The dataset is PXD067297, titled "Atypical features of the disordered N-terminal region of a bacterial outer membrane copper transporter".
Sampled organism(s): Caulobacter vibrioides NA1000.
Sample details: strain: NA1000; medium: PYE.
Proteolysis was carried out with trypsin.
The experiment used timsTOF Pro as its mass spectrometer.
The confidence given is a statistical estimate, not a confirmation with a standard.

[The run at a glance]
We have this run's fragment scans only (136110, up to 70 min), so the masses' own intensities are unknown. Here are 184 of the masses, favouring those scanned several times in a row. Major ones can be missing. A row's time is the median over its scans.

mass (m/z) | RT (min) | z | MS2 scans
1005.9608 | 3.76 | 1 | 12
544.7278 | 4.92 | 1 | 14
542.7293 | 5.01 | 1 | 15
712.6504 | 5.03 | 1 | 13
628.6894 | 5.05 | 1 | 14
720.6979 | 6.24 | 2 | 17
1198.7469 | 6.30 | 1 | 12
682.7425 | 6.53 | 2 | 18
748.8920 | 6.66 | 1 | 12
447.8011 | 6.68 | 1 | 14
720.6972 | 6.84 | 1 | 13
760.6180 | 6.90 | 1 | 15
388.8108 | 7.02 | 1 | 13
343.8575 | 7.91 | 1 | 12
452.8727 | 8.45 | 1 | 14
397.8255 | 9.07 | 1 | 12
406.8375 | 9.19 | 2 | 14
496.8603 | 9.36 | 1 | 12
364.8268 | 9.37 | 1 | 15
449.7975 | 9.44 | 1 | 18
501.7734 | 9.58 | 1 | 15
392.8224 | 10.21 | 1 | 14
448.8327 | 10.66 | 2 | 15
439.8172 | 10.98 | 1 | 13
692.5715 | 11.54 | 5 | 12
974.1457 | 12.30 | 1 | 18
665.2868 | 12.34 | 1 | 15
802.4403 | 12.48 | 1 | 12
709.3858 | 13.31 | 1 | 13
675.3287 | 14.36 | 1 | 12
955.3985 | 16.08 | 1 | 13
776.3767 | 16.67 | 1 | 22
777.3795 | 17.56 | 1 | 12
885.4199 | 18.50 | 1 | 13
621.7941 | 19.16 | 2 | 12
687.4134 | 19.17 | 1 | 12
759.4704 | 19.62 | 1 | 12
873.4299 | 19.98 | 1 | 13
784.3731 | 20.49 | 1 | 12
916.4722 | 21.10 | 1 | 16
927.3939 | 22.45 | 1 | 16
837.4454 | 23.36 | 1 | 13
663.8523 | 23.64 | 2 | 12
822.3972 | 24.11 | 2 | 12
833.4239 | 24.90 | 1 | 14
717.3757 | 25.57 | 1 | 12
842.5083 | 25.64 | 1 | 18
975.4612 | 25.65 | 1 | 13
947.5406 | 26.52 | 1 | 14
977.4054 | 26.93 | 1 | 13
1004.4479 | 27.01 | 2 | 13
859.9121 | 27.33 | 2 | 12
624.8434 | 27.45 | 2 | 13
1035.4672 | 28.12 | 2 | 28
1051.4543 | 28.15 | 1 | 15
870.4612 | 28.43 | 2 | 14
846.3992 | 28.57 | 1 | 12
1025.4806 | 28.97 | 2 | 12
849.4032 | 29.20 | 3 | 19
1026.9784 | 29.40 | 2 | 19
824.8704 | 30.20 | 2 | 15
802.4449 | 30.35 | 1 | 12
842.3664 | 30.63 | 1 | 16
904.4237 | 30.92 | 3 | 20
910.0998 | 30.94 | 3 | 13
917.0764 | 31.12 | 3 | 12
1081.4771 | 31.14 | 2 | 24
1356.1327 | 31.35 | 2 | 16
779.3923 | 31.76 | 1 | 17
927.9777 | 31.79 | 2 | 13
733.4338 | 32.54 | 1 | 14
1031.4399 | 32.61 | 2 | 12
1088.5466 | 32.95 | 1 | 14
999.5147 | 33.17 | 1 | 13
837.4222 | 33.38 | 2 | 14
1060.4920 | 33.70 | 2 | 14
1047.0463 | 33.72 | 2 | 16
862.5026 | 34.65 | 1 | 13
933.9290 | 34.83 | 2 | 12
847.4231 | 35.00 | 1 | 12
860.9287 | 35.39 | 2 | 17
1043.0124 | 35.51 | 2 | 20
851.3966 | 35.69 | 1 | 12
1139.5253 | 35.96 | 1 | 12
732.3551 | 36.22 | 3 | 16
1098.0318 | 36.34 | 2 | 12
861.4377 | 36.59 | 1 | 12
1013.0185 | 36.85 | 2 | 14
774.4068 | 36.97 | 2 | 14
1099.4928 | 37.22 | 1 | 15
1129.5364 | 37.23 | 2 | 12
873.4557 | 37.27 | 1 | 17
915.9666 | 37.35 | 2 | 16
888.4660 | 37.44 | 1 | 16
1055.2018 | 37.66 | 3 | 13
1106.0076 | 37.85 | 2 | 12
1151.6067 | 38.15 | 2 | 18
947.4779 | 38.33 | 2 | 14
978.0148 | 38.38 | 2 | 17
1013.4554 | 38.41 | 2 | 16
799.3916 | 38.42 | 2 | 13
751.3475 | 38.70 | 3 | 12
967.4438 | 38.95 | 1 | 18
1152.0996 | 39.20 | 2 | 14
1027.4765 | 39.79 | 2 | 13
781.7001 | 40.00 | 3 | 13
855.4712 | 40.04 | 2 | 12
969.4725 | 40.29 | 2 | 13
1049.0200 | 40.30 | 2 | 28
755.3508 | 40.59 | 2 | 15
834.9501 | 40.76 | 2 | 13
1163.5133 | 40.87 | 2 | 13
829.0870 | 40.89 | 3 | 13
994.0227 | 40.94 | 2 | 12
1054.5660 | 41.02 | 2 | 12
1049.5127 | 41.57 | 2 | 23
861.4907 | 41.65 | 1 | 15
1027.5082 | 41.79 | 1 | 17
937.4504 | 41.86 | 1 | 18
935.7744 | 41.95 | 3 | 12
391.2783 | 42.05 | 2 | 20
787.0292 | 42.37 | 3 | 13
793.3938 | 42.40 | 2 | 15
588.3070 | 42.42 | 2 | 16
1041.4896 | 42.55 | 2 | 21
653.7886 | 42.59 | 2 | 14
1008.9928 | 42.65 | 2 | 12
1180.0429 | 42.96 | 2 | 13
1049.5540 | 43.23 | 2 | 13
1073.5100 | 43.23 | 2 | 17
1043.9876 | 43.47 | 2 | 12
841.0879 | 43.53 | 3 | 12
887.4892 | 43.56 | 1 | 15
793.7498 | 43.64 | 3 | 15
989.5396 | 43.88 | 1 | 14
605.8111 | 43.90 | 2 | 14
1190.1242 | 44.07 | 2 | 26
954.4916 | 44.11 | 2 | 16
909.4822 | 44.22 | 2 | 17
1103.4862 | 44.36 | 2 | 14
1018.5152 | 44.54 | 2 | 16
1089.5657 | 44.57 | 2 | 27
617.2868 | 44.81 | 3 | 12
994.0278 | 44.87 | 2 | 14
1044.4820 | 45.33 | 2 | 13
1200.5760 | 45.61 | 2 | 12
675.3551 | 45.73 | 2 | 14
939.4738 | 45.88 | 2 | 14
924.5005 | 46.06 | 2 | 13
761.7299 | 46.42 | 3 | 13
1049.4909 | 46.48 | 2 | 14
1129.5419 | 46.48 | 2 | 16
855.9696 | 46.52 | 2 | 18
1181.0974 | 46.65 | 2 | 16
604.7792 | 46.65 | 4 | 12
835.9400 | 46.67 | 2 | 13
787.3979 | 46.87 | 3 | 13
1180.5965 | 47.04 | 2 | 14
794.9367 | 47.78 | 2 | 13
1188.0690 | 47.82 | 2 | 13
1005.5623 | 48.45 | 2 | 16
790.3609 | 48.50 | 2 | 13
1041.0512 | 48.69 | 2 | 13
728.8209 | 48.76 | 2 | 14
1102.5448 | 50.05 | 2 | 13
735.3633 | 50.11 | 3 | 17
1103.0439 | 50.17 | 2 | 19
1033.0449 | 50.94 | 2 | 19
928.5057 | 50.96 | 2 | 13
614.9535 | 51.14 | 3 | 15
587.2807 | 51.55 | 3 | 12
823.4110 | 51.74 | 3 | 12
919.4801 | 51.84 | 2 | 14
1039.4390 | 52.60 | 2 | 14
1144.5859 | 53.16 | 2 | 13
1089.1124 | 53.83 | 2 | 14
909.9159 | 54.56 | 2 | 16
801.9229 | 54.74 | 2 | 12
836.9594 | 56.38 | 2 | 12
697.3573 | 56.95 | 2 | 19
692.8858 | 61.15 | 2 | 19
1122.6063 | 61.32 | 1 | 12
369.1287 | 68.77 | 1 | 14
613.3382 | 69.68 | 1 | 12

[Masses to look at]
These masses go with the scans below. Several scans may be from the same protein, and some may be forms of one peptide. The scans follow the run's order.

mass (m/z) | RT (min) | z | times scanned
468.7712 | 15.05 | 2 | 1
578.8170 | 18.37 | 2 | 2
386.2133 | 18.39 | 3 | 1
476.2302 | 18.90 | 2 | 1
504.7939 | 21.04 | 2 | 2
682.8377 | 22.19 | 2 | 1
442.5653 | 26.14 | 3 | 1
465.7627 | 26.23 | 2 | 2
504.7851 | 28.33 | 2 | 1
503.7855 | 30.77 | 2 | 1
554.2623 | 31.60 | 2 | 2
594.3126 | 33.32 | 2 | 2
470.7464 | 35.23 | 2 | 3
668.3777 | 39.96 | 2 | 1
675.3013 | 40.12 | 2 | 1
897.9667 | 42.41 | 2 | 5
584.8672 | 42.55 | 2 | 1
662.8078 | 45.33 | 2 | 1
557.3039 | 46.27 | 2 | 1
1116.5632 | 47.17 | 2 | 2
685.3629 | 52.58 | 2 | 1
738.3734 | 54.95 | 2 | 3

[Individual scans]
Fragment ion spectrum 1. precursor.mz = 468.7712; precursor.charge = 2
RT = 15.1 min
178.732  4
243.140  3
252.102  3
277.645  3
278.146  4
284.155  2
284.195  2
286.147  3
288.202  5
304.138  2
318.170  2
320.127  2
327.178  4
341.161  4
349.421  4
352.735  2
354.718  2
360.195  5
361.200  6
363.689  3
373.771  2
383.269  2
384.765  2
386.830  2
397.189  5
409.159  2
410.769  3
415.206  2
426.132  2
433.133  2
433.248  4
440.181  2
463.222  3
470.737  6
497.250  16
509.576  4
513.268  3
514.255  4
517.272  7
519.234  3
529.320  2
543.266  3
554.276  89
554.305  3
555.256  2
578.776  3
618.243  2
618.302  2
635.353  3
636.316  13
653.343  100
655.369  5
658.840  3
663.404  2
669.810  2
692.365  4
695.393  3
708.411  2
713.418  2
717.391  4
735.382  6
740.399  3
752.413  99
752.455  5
Identified fragments: y3 (360.195), y4 (497.250), y5 (554.276), y5^2 (277.645), y6 (653.343), y6^2 (327.178), y7 (752.413), y8^2 (433.248), b3 (284.195), b4 (383.269), y2-NH3 (286.147), y6-NH3 (636.316), y7-NH3 (735.382)
Sequence: AIVVGHGQR [almost certain, 99%]
Protein: MoxR-like ATPase (CCNA_00601, A0A0H3C7C5)

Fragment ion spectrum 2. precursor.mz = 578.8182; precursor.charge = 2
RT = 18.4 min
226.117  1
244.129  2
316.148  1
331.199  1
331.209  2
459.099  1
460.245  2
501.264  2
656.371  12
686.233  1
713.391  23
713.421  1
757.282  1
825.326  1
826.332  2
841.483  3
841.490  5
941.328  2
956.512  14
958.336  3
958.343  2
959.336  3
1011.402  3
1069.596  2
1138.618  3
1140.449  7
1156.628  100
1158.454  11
Identified fragments: y3 (331.209), y4 (460.245), y6 (656.371), y7 (713.391), y8 (841.490), y9 (956.512), y10 (1069.596), b3 (316.148), b5 (501.264), prec (1156.628)
Sequence: SIDKGPVEGVR [almost certain, 99%]
Protein: Phosphonates transport system permease protein phnE (CCNA_00368, A0A0H3C553)

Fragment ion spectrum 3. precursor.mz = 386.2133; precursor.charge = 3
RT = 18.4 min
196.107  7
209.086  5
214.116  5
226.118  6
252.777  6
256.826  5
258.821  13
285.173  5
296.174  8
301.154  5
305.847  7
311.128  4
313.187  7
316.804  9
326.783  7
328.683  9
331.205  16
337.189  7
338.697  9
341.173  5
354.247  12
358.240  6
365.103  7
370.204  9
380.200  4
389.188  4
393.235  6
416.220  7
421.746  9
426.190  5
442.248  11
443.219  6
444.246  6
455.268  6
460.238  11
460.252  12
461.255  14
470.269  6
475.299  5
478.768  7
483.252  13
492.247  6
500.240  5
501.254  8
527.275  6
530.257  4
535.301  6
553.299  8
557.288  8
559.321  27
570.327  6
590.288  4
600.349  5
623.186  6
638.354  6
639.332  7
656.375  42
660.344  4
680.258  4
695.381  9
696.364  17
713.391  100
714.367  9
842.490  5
The same neutral mass as scan 2, in a different charge state and at about the same time. Shared peaks include that scan's y3, y4, y6 and y7.
Identified fragments: y3 (331.205), y4 (460.252), y5 (559.321), y6 (656.375), y6^2 (328.683), y7 (713.391), y9^2 (478.768), y10^2 (535.301), b4 (444.246), y4-H2O (442.248), y4-NH3 (443.219), y6-H2O (638.354), y7-H2O (695.381), y7-NH3 (696.364), b4-NH3^2 (214.116), b5-H2O (483.252)
Sequence: SIDKGPVEGVR [almost certain, 99%]
Protein: Phosphonates transport system permease protein phnE (CCNA_00368, A0A0H3C553)

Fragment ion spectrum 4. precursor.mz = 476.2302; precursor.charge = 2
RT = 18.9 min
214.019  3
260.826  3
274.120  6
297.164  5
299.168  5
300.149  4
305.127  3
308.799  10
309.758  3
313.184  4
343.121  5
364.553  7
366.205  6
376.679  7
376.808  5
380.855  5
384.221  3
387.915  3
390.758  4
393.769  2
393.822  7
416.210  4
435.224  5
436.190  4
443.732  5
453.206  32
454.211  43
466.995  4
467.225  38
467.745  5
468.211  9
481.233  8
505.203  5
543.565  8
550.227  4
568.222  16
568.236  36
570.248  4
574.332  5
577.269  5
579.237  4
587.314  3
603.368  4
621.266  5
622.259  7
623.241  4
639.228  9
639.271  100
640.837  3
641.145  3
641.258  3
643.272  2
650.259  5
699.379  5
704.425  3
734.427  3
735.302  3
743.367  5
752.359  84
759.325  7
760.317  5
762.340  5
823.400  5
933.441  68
Identified fragments: y3 (453.206), y4 (568.236), y5 (639.271), y6 (752.359), y6^2 (376.679), y7 (823.400), b3 (313.184), b4 (384.221), y3-NH3 (436.190), y4-H2O (550.227), y5-H2O (621.266), b4-H2O (366.205), b5-H2O (481.233), b7-H2O (759.325), b7-NH3 (760.317), prec-H2O^2 (467.225)
Sequence: QALADYDR [almost certain, 99%]
Protein: UDP-glucose 4-epimerase (CCNA_02466, A0A0H3CAI7)

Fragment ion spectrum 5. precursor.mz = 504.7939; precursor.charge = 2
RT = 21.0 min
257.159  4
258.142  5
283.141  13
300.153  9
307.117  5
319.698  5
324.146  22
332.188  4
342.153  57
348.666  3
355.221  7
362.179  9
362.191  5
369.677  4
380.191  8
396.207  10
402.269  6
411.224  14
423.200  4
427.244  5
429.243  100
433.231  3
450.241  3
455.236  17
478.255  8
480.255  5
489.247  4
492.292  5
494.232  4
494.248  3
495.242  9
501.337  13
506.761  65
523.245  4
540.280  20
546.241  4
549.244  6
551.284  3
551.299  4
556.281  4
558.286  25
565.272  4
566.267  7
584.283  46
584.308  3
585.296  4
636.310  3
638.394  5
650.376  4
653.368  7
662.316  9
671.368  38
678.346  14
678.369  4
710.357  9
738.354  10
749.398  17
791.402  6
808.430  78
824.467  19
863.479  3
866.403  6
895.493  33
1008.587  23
Identified fragments: y4 (402.269), y5 (501.337), y6 (638.394), y6^2 (319.698), y7^2 (355.221), y8 (824.467), y9 (895.493), b3 (300.153), b7 (678.346), b8 (749.398)
Sequence: LADAHVAALK [highly likely, 90%]
Protein: a variant or close relative of UDP-glucose 4-epimerase (CCNA_02466, A0A0H3CAI7)

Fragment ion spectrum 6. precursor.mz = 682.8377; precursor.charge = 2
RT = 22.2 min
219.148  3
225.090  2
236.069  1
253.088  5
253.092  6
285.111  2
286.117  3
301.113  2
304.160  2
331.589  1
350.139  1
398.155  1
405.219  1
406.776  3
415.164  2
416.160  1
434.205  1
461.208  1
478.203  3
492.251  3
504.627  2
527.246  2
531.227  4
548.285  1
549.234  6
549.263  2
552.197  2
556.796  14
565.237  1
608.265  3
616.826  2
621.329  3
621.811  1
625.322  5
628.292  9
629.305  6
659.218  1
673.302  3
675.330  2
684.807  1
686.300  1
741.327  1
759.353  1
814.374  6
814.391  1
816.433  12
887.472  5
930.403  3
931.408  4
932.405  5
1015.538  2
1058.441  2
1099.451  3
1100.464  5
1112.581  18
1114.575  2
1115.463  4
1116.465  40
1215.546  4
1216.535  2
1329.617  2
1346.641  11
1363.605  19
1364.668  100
Identified fragments: y4 (492.251), y7 (816.433), y8 (887.472), y9 (1015.538), y10 (1112.581), y10^2 (556.796), y11^2 (625.322), b2 (253.092), b4 (478.203), b5 (549.234), y10-NH3^2 (548.285), b5-H2O (531.227), prec (1364.668), int. PQAPLN (621.329)
Sequence: DHPQAPLNPYGR [almost certain, 99%]
Protein: UDP-glucose 4-epimerase (CCNA_02466, A0A0H3CAI7)

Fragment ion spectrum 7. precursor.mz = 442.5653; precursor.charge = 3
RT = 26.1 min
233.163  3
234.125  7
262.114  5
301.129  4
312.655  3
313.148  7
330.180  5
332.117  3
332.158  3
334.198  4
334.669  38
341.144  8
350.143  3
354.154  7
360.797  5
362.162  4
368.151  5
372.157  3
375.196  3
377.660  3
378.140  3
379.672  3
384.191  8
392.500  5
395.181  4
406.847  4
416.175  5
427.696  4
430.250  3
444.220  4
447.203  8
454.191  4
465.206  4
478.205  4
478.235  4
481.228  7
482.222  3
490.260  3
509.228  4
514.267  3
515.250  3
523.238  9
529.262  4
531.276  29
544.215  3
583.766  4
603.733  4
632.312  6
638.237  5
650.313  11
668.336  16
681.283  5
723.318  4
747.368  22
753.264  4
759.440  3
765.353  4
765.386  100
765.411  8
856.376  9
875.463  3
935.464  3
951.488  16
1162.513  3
Identified fragments: y5 (531.276), y6 (668.336), y6^2 (334.669), y7 (765.386), y9 (951.488), b2 (262.114), b3 (375.196), y6-H2O (650.313), y7-H2O (747.368), b4-H2O (444.220), a2 (234.125), int. PHTE (465.206)
Sequence: NFISVPHTEGPK [more likely than not, 80%]
Protein: Thioredoxin reductase (CCNA_03013, A0A0H3CAI8), if the peptide is right

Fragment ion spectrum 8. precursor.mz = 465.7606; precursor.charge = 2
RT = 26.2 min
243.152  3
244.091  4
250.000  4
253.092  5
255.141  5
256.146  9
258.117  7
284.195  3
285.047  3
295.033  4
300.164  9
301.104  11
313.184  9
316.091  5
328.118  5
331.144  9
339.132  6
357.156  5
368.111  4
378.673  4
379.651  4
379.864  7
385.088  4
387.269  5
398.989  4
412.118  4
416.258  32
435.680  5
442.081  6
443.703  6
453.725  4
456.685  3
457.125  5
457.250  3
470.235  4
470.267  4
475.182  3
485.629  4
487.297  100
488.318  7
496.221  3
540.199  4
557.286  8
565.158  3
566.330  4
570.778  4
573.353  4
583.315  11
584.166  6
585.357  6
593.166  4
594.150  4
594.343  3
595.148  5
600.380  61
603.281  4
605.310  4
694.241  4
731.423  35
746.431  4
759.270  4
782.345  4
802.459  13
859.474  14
Identified fragments: y4 (416.258), y5 (487.297), y6 (600.380), y7 (731.423), y8 (802.459), y9 (859.474), b4 (331.144), y3-NH3 (300.164), y5-NH3 (470.267), prec-NH3^2 (457.250), int. LAV (284.195), int. AVAA (313.184)
Sequence: AGAMLAVAAR [almost certain, 99%]
Protein: MoxR-like ATPase (CCNA_00601, A0A0H3C7C5)

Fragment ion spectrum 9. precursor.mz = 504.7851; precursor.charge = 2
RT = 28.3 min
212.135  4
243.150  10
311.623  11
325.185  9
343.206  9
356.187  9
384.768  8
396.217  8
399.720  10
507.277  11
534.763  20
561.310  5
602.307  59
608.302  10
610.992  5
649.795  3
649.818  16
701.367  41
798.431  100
Identified fragments: y3 (343.206), y5 (602.307), y6 (701.367), y7 (798.431), y7^2 (399.720), int. PVQ (325.185)
Sequence: PLPVQMAPR [almost certain, 99%]
Protein: UDP-glucose 4-epimerase (CCNA_02466, A0A0H3CAI7)

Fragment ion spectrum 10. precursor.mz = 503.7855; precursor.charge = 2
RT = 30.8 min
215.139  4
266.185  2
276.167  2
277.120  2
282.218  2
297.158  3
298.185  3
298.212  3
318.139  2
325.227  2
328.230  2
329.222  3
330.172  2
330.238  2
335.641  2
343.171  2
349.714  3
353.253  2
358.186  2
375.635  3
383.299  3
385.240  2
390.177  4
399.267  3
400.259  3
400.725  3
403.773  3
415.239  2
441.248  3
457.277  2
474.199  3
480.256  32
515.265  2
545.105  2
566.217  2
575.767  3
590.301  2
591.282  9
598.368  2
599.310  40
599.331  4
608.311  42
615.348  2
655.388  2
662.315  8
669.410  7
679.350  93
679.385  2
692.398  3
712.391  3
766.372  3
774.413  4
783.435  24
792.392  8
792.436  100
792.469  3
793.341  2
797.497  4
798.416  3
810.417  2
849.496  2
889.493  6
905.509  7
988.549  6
Identified fragments: y4 (480.256), y5 (608.311), y6 (679.350), y7 (792.436), y8 (905.509), b2 (215.139), y5-H2O (590.301), y5-NH3 (591.282), int. LLA (298.212)
Sequence: TLLAQSFAR [almost certain, 99%]
Protein: MoxR-like ATPase (CCNA_00601, A0A0H3C7C5)

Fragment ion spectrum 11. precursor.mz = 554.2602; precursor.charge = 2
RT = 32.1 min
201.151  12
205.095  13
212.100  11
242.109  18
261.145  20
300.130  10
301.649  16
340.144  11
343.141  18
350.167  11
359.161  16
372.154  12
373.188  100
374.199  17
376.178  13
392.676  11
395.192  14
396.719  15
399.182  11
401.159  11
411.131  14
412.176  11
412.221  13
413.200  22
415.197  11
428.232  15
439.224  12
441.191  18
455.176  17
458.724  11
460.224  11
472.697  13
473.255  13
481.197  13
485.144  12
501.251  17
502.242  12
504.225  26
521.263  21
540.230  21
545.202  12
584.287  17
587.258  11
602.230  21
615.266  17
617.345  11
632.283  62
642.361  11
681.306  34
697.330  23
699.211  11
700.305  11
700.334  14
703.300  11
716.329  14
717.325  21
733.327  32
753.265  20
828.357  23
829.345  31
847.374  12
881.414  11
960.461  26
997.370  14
Identified fragments: y2 (261.145), b3 (373.188), b4 (504.225), b5 (632.283), b6 (733.327), b7 (847.374), b8 (960.461), y5-NH3 (587.258), y6-H2O (717.325), b5-NH3 (615.266)
Sequence: MIQMQTNLE [almost certain, 98%]
Protein: Large ribosomal subunit protein uL14 (rplN, B8H4E4)

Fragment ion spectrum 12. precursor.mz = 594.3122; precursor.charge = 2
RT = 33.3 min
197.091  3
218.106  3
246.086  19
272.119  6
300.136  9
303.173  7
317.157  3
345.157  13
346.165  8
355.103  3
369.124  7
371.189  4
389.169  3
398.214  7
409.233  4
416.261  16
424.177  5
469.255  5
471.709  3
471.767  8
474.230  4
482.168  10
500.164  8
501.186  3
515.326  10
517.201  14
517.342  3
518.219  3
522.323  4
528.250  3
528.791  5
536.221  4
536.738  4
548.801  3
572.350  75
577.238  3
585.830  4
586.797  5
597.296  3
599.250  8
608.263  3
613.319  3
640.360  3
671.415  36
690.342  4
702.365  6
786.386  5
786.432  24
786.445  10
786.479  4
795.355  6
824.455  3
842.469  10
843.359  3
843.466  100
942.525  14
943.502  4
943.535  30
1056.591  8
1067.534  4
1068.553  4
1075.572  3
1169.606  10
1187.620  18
Identified fragments: y3 (303.173), y4 (416.261), y5 (515.326), y6 (572.350), y7 (671.415), y8 (786.445), y9 (843.466), y10 (942.525), y10^2 (471.767), y11 (1056.591), y11^2 (528.791), b2 (246.086), b3 (345.157), b5 (517.201), b6-NH3 (599.250), a3 (317.157), prec (1187.620), int. VGDV (371.189)
Sequence: MNVGDVGVLAGR [almost certain, 99%]
Protein: MoxR-like ATPase (CCNA_00601, A0A0H3C7C5)

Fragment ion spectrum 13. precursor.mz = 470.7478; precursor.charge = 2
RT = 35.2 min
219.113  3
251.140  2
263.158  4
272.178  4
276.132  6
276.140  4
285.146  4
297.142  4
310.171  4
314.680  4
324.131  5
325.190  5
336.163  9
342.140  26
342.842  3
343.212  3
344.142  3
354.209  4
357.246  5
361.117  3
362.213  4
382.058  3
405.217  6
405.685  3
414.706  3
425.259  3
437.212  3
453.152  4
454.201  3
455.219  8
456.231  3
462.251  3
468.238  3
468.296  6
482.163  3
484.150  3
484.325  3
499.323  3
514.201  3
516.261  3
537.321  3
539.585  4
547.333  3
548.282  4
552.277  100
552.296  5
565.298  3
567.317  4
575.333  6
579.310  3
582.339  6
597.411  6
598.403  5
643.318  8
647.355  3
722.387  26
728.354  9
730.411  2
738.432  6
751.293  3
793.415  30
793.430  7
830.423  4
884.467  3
Identified fragments: y3 (342.140), y4 (455.219), y5 (552.277), y7 (722.387), y8 (793.415), b2 (219.113), b3 (276.132), b8 (793.430), y3-H2O (324.131), y4-H2O (437.212), y6-H2O (647.355)
Sequence: FAGLPLGHE [almost certain, 99%]
Protein: Thioredoxin reductase (CCNA_03013, A0A0H3CAI8)

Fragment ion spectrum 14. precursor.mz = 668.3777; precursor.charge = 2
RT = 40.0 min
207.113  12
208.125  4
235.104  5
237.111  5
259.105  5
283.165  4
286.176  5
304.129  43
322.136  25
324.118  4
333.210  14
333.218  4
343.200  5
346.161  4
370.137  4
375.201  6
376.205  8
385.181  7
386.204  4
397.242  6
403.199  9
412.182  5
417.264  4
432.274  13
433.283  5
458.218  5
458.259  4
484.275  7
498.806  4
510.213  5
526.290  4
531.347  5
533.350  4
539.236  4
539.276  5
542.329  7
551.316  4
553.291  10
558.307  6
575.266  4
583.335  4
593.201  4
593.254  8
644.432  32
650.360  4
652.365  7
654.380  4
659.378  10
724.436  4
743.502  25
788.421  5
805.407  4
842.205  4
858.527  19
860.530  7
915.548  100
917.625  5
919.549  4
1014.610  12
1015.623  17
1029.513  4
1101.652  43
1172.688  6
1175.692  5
Identified fragments: y3 (333.210), y4 (432.274), y5 (531.347), y6 (644.432), y7 (743.502), y8 (858.527), y9 (915.548), y10 (1014.610), y11 (1101.652), y12 (1172.688), b2 (235.104), b3 (322.136), b6 (593.254), b8 (805.407), y10-H2O^2 (498.806), y11-H2O^2 (542.329), b3-H2O (304.129), b4-H2O (403.199), a2 (207.113), prec-H2O^2 (659.378), int. VVS (286.176)
Sequence: YASVGDVIVVSVK [almost certain, 99%]
Protein: Large ribosomal subunit protein uL14 (rplN, B8H4E4)

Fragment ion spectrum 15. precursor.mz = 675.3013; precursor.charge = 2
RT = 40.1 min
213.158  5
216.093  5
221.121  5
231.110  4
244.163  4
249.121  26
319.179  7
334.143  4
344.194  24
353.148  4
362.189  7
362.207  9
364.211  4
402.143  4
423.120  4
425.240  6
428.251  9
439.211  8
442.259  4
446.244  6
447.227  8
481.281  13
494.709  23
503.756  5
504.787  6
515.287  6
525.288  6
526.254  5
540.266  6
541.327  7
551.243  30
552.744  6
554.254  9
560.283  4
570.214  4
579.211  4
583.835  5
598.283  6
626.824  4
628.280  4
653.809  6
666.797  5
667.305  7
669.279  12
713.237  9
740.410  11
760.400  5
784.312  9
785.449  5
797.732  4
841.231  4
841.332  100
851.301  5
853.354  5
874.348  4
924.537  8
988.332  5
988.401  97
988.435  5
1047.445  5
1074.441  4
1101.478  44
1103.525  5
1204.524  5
Identified fragments: y4 (554.254), y5 (669.279), y6 (784.312), y7 (841.332), y8 (988.401), y8^2 (494.709), y9 (1101.478), y9^2 (551.243), b2 (249.121), b3 (362.207), b9 (1074.441), b2-H2O (231.110), b3-H2O (344.194), prec-NH3^2 (666.797), prec-NH3^2 M+1 (667.305)
Sequence: FTIFGDDYDTR [almost certain, 99%]
Protein: UDP-glucose 4-epimerase (CCNA_02466, A0A0H3CAI7)

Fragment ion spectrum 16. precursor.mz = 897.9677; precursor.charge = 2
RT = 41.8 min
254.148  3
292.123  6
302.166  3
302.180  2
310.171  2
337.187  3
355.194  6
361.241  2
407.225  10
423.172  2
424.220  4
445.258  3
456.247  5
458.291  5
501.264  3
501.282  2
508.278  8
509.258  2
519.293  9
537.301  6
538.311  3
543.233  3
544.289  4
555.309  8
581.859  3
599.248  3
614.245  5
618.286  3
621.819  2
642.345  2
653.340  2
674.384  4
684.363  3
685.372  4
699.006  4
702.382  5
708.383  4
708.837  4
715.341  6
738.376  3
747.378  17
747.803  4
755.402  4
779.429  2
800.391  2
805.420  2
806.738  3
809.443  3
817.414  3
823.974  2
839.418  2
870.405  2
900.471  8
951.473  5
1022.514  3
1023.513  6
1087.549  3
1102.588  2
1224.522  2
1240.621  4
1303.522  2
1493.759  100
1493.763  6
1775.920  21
Identified fragments: y2 (310.171), y3 (407.225), y4 (508.278), y6 (708.383), y7 (779.429), y9 (951.473), y10 (1022.514), y12 (1240.621), y15 (1493.763), y15^2 (747.378), b3 (302.166), b5 (456.247), b6 (555.309), b7 (702.382), b12 (1087.549), y15-H2O^2 (738.376), b6-H2O (537.301), b7-H2O (684.363), b8-H2O (755.402), a7 (674.384), int. PGV (254.148)
Sequence: TSIPGVFAAGDATVTPYK [almost certain, 99%]
Protein: Thioredoxin reductase (CCNA_03013, A0A0H3CAI8)

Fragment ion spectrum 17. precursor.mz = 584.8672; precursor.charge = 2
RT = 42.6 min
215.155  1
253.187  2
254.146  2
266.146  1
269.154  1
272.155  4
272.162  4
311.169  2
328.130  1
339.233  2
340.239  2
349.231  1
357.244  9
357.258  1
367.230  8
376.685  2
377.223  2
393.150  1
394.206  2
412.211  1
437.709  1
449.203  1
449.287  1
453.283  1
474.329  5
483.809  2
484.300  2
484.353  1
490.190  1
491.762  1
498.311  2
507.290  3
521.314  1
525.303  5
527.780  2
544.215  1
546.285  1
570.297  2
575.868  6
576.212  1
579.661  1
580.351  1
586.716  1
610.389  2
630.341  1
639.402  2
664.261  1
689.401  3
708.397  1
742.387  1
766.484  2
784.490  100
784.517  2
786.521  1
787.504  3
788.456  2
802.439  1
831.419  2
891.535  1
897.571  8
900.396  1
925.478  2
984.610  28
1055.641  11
Identified fragments: y4 (474.329), y7 (784.490), y8 (897.571), y8^2 (449.287), y9 (984.610), y10 (1055.641), b3 (272.162), y7-H2O (766.484), y9-H2O^2 (483.809), y9-NH3^2 (484.300), b3-H2O (254.146), b4-H2O (367.230), b9-H2O (891.535), prec-H2O^2 (575.868), int. PNV (311.169), int. PNVTI (525.303)
Sequence: LASLPNVTIIK [almost certain, 99%]
Protein: Thioredoxin reductase (CCNA_03013, A0A0H3CAI8)

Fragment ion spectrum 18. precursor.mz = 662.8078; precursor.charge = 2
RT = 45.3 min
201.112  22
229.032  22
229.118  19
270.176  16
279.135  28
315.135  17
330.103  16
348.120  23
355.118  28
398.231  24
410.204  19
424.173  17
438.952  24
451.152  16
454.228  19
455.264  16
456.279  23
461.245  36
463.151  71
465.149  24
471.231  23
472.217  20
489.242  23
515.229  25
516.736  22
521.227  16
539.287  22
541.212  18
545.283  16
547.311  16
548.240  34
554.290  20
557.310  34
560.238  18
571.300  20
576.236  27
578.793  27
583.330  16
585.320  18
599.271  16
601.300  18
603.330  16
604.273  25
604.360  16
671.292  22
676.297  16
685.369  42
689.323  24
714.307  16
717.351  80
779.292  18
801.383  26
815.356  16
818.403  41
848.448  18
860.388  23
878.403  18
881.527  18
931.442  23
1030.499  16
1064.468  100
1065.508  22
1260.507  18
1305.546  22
Identified fragments: b5 (489.242), b7 (717.351), b8 (818.403), b10 (1064.468), b5-H2O (471.231), b5-NH3 (472.217), b8-NH3 (801.383), b9-H2O (931.442), int. DTM (348.120), int. DTMD (463.151)
Sequence: FGGQVLDTMDIE [about even, 60%]
Protein: Thioredoxin reductase (CCNA_03013, A0A0H3CAI8), if the peptide is right

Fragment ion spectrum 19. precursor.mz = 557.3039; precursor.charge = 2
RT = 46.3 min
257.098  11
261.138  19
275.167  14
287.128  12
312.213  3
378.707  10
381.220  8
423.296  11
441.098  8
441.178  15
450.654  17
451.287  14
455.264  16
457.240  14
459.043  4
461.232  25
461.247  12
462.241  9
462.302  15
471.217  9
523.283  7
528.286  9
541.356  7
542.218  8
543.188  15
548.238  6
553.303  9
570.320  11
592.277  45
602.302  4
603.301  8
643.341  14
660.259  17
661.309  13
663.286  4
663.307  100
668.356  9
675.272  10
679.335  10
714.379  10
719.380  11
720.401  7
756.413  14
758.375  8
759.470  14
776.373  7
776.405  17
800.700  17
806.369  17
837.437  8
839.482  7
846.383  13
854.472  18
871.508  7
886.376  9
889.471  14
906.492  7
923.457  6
Identified fragments: y3 (275.167), y5 (461.232), y6 (592.277), y7 (663.307), y8 (776.405), y9 (889.471), b4 (451.287), y8-H2O (758.375), a4 (423.296)
Sequence: [Gln->pyro-Glu]-QIIIAMGEGAK [almost certain, 99%]
Protein: Thioredoxin reductase (CCNA_03013, A0A0H3CAI8)

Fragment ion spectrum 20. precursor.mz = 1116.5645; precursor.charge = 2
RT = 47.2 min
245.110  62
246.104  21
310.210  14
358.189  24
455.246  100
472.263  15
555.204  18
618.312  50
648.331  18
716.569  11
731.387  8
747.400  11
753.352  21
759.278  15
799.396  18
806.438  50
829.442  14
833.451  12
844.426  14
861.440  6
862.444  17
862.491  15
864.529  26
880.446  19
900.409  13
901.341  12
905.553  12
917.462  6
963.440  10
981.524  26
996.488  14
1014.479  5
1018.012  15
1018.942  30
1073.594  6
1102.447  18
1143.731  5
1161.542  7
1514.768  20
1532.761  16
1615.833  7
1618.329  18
Identified fragments: y2 (245.110), y3 (358.189), y4 (455.246), y5 (618.312), y10 (1161.542), b7 (747.400), b8 (861.440), y9-H2O (1014.479), b8-NH3 (844.426), a8 (833.451)
Sequence: FTVVATQNPIEQQGTYPLPE [highly likely, 90%]
Protein: MoxR-like ATPase (CCNA_00601, A0A0H3C7C5)

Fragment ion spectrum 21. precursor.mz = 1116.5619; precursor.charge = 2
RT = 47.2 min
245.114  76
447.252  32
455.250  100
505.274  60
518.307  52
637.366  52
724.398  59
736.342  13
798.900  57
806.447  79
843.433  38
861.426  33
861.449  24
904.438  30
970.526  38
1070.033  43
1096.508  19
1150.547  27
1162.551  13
Same precursor as scan 20 and at about the same time. Recurring here: scan 20's b8, y2 and y4.
Identified fragments: y2 (245.114), y4 (455.250), y8 (904.438), b4 (447.252), b5 (518.307), b8 (861.449), b8-H2O (843.433)
Sequence: FTVVATQNPIEQQGTYPLPE [highly likely, 90%]
Protein: MoxR-like ATPase (CCNA_00601, A0A0H3C7C5)

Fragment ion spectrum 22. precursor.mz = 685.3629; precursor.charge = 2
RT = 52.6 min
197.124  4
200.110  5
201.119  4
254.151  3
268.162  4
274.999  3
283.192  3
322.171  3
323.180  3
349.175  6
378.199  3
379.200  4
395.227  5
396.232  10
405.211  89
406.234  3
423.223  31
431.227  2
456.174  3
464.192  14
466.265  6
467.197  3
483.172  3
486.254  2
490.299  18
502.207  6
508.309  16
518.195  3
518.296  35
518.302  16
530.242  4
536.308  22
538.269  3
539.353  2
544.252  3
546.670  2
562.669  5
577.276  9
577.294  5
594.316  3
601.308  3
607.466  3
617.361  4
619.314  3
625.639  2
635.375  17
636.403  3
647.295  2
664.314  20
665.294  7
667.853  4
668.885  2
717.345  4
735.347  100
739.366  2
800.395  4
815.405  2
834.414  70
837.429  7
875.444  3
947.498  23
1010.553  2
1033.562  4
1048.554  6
Identified fragments: y3 (349.175), y4 (464.192), y5 (577.276), y6 (664.314), y7 (735.347), y8 (834.414), y9 (947.498), y10 (1048.554), b3 (322.171), b4 (423.223), b5 (536.308), b6 (635.375), y6-NH3 (647.295), y7-H2O (717.345), b4-H2O (405.211), b5-H2O (518.296), b6-H2O (617.361), a4 (395.227), a5 (508.309)
Sequence: [Gln->pyro-Glu]-QPITLVASLDDSK [almost certain, 99%]
Protein: Thioredoxin reductase (CCNA_03013, A0A0H3CAI8)

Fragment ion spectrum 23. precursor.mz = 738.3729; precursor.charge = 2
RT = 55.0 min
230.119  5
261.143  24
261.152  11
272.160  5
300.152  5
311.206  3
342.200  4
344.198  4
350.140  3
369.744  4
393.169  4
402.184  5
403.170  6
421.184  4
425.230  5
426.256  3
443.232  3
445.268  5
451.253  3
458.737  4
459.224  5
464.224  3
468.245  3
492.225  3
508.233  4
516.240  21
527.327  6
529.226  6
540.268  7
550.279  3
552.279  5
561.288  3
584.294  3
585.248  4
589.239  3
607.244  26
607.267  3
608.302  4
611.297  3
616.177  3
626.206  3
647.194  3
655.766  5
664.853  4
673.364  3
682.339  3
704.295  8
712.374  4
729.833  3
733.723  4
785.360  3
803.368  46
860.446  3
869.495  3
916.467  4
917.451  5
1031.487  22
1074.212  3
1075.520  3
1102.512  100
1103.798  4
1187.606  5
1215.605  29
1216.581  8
Identified fragments: y2 (261.143), y6 (673.364), y9 (1075.520), b7 (803.368), b8 (916.467), b11 (1215.605), b7-H2O (785.360), a11 (1187.606), int. LAD (300.152)
Sequence: GPVFC[Carbamidomethyl]ELLLADEI [about even, 45%]
Protein: MoxR-like ATPase (CCNA_00601, A0A0H3C7C5), if the peptide is right

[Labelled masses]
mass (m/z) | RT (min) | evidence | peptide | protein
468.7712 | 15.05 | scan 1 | AIVVGHGQR | MoxR-like ATPase (A0A0H3C7C5)
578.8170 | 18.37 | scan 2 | SIDKGPVEGVR | Phosphonates transport system permease protein phnE (A0A0H3C553)
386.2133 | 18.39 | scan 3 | SIDKGPVEGVR | Phosphonates transport system permease protein phnE (A0A0H3C553)
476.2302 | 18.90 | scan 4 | QALADYDR | UDP-glucose 4-epimerase (A0A0H3CAI7)
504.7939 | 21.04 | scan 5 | LADAHVAALK | a variant or close relative of UDP-glucose 4-epimerase (A0A0H3CAI7)
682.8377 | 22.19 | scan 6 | DHPQAPLNPYGR | UDP-glucose 4-epimerase (A0A0H3CAI7)
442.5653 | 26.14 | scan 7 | NFISVPHTEGPK (uncertain) | Thioredoxin reductase (A0A0H3CAI8), if the peptide is right
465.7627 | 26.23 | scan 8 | AGAMLAVAAR | MoxR-like ATPase (A0A0H3C7C5)
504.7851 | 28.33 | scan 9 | PLPVQMAPR | UDP-glucose 4-epimerase (A0A0H3CAI7)
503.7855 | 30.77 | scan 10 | TLLAQSFAR | MoxR-like ATPase (A0A0H3C7C5)
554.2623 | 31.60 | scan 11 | MIQMQTNLE | rplN
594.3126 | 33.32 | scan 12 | MNVGDVGVLAGR | MoxR-like ATPase (A0A0H3C7C5)
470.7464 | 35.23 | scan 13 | FAGLPLGHE | Thioredoxin reductase (A0A0H3CAI8)
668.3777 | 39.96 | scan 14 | YASVGDVIVVSVK | rplN
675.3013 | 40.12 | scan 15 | FTIFGDDYDTR | UDP-glucose 4-epimerase (A0A0H3CAI7)
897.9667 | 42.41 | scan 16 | TSIPGVFAAGDATVTPYK | Thioredoxin reductase (A0A0H3CAI8)
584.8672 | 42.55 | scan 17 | LASLPNVTIIK | Thioredoxin reductase (A0A0H3CAI8)
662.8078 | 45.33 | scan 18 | FGGQVLDTMDIE (uncertain) | Thioredoxin reductase (A0A0H3CAI8), if the peptide is right
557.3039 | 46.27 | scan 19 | [Gln->pyro-Glu]-QIIIAMGEGAK | Thioredoxin reductase (A0A0H3CAI8)
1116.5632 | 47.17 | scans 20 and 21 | FTVVATQNPIEQQGTYPLPE | MoxR-like ATPase (A0A0H3C7C5)
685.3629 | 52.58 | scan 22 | [Gln->pyro-Glu]-QPITLVASLDDSK | Thioredoxin reductase (A0A0H3CAI8)
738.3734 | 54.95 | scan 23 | GPVFC[Carbamidomethyl]ELLLADEI (only a guess) | MoxR-like ATPase (A0A0H3C7C5), if the peptide is right

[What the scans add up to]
- Scans 1, 8, 10, 12, 20 and 21: 5 peptides of MoxR-like ATPase (CCNA_00601, A0A0H3C7C5). These scans cover residues 6-17, 57-65, 148-167, 189-197 and 258-267 of its 323 residues. Scan 23 may belong here too.
- Scans 4, 5, 6, 9 and 15: 5 peptides of UDP-glucose 4-epimerase (CCNA_02466, A0A0H3CAI7) or of its close relatives.
- Scans 11 and 14: 2 peptides of Large ribosomal subunit protein uL14 (rplN, B8H4E4). These scans cover residues 1-9 and 32-44 of its 122 residues.
- Scans 13, 16, 17, 19 and 22: 5 peptides of Thioredoxin reductase (CCNA_03013, A0A0H3CAI8). These scans cover residues 19-31, 77-85, 399-409 and 478-506 of its 527 residues. Scans 7 and 18 may belong here too.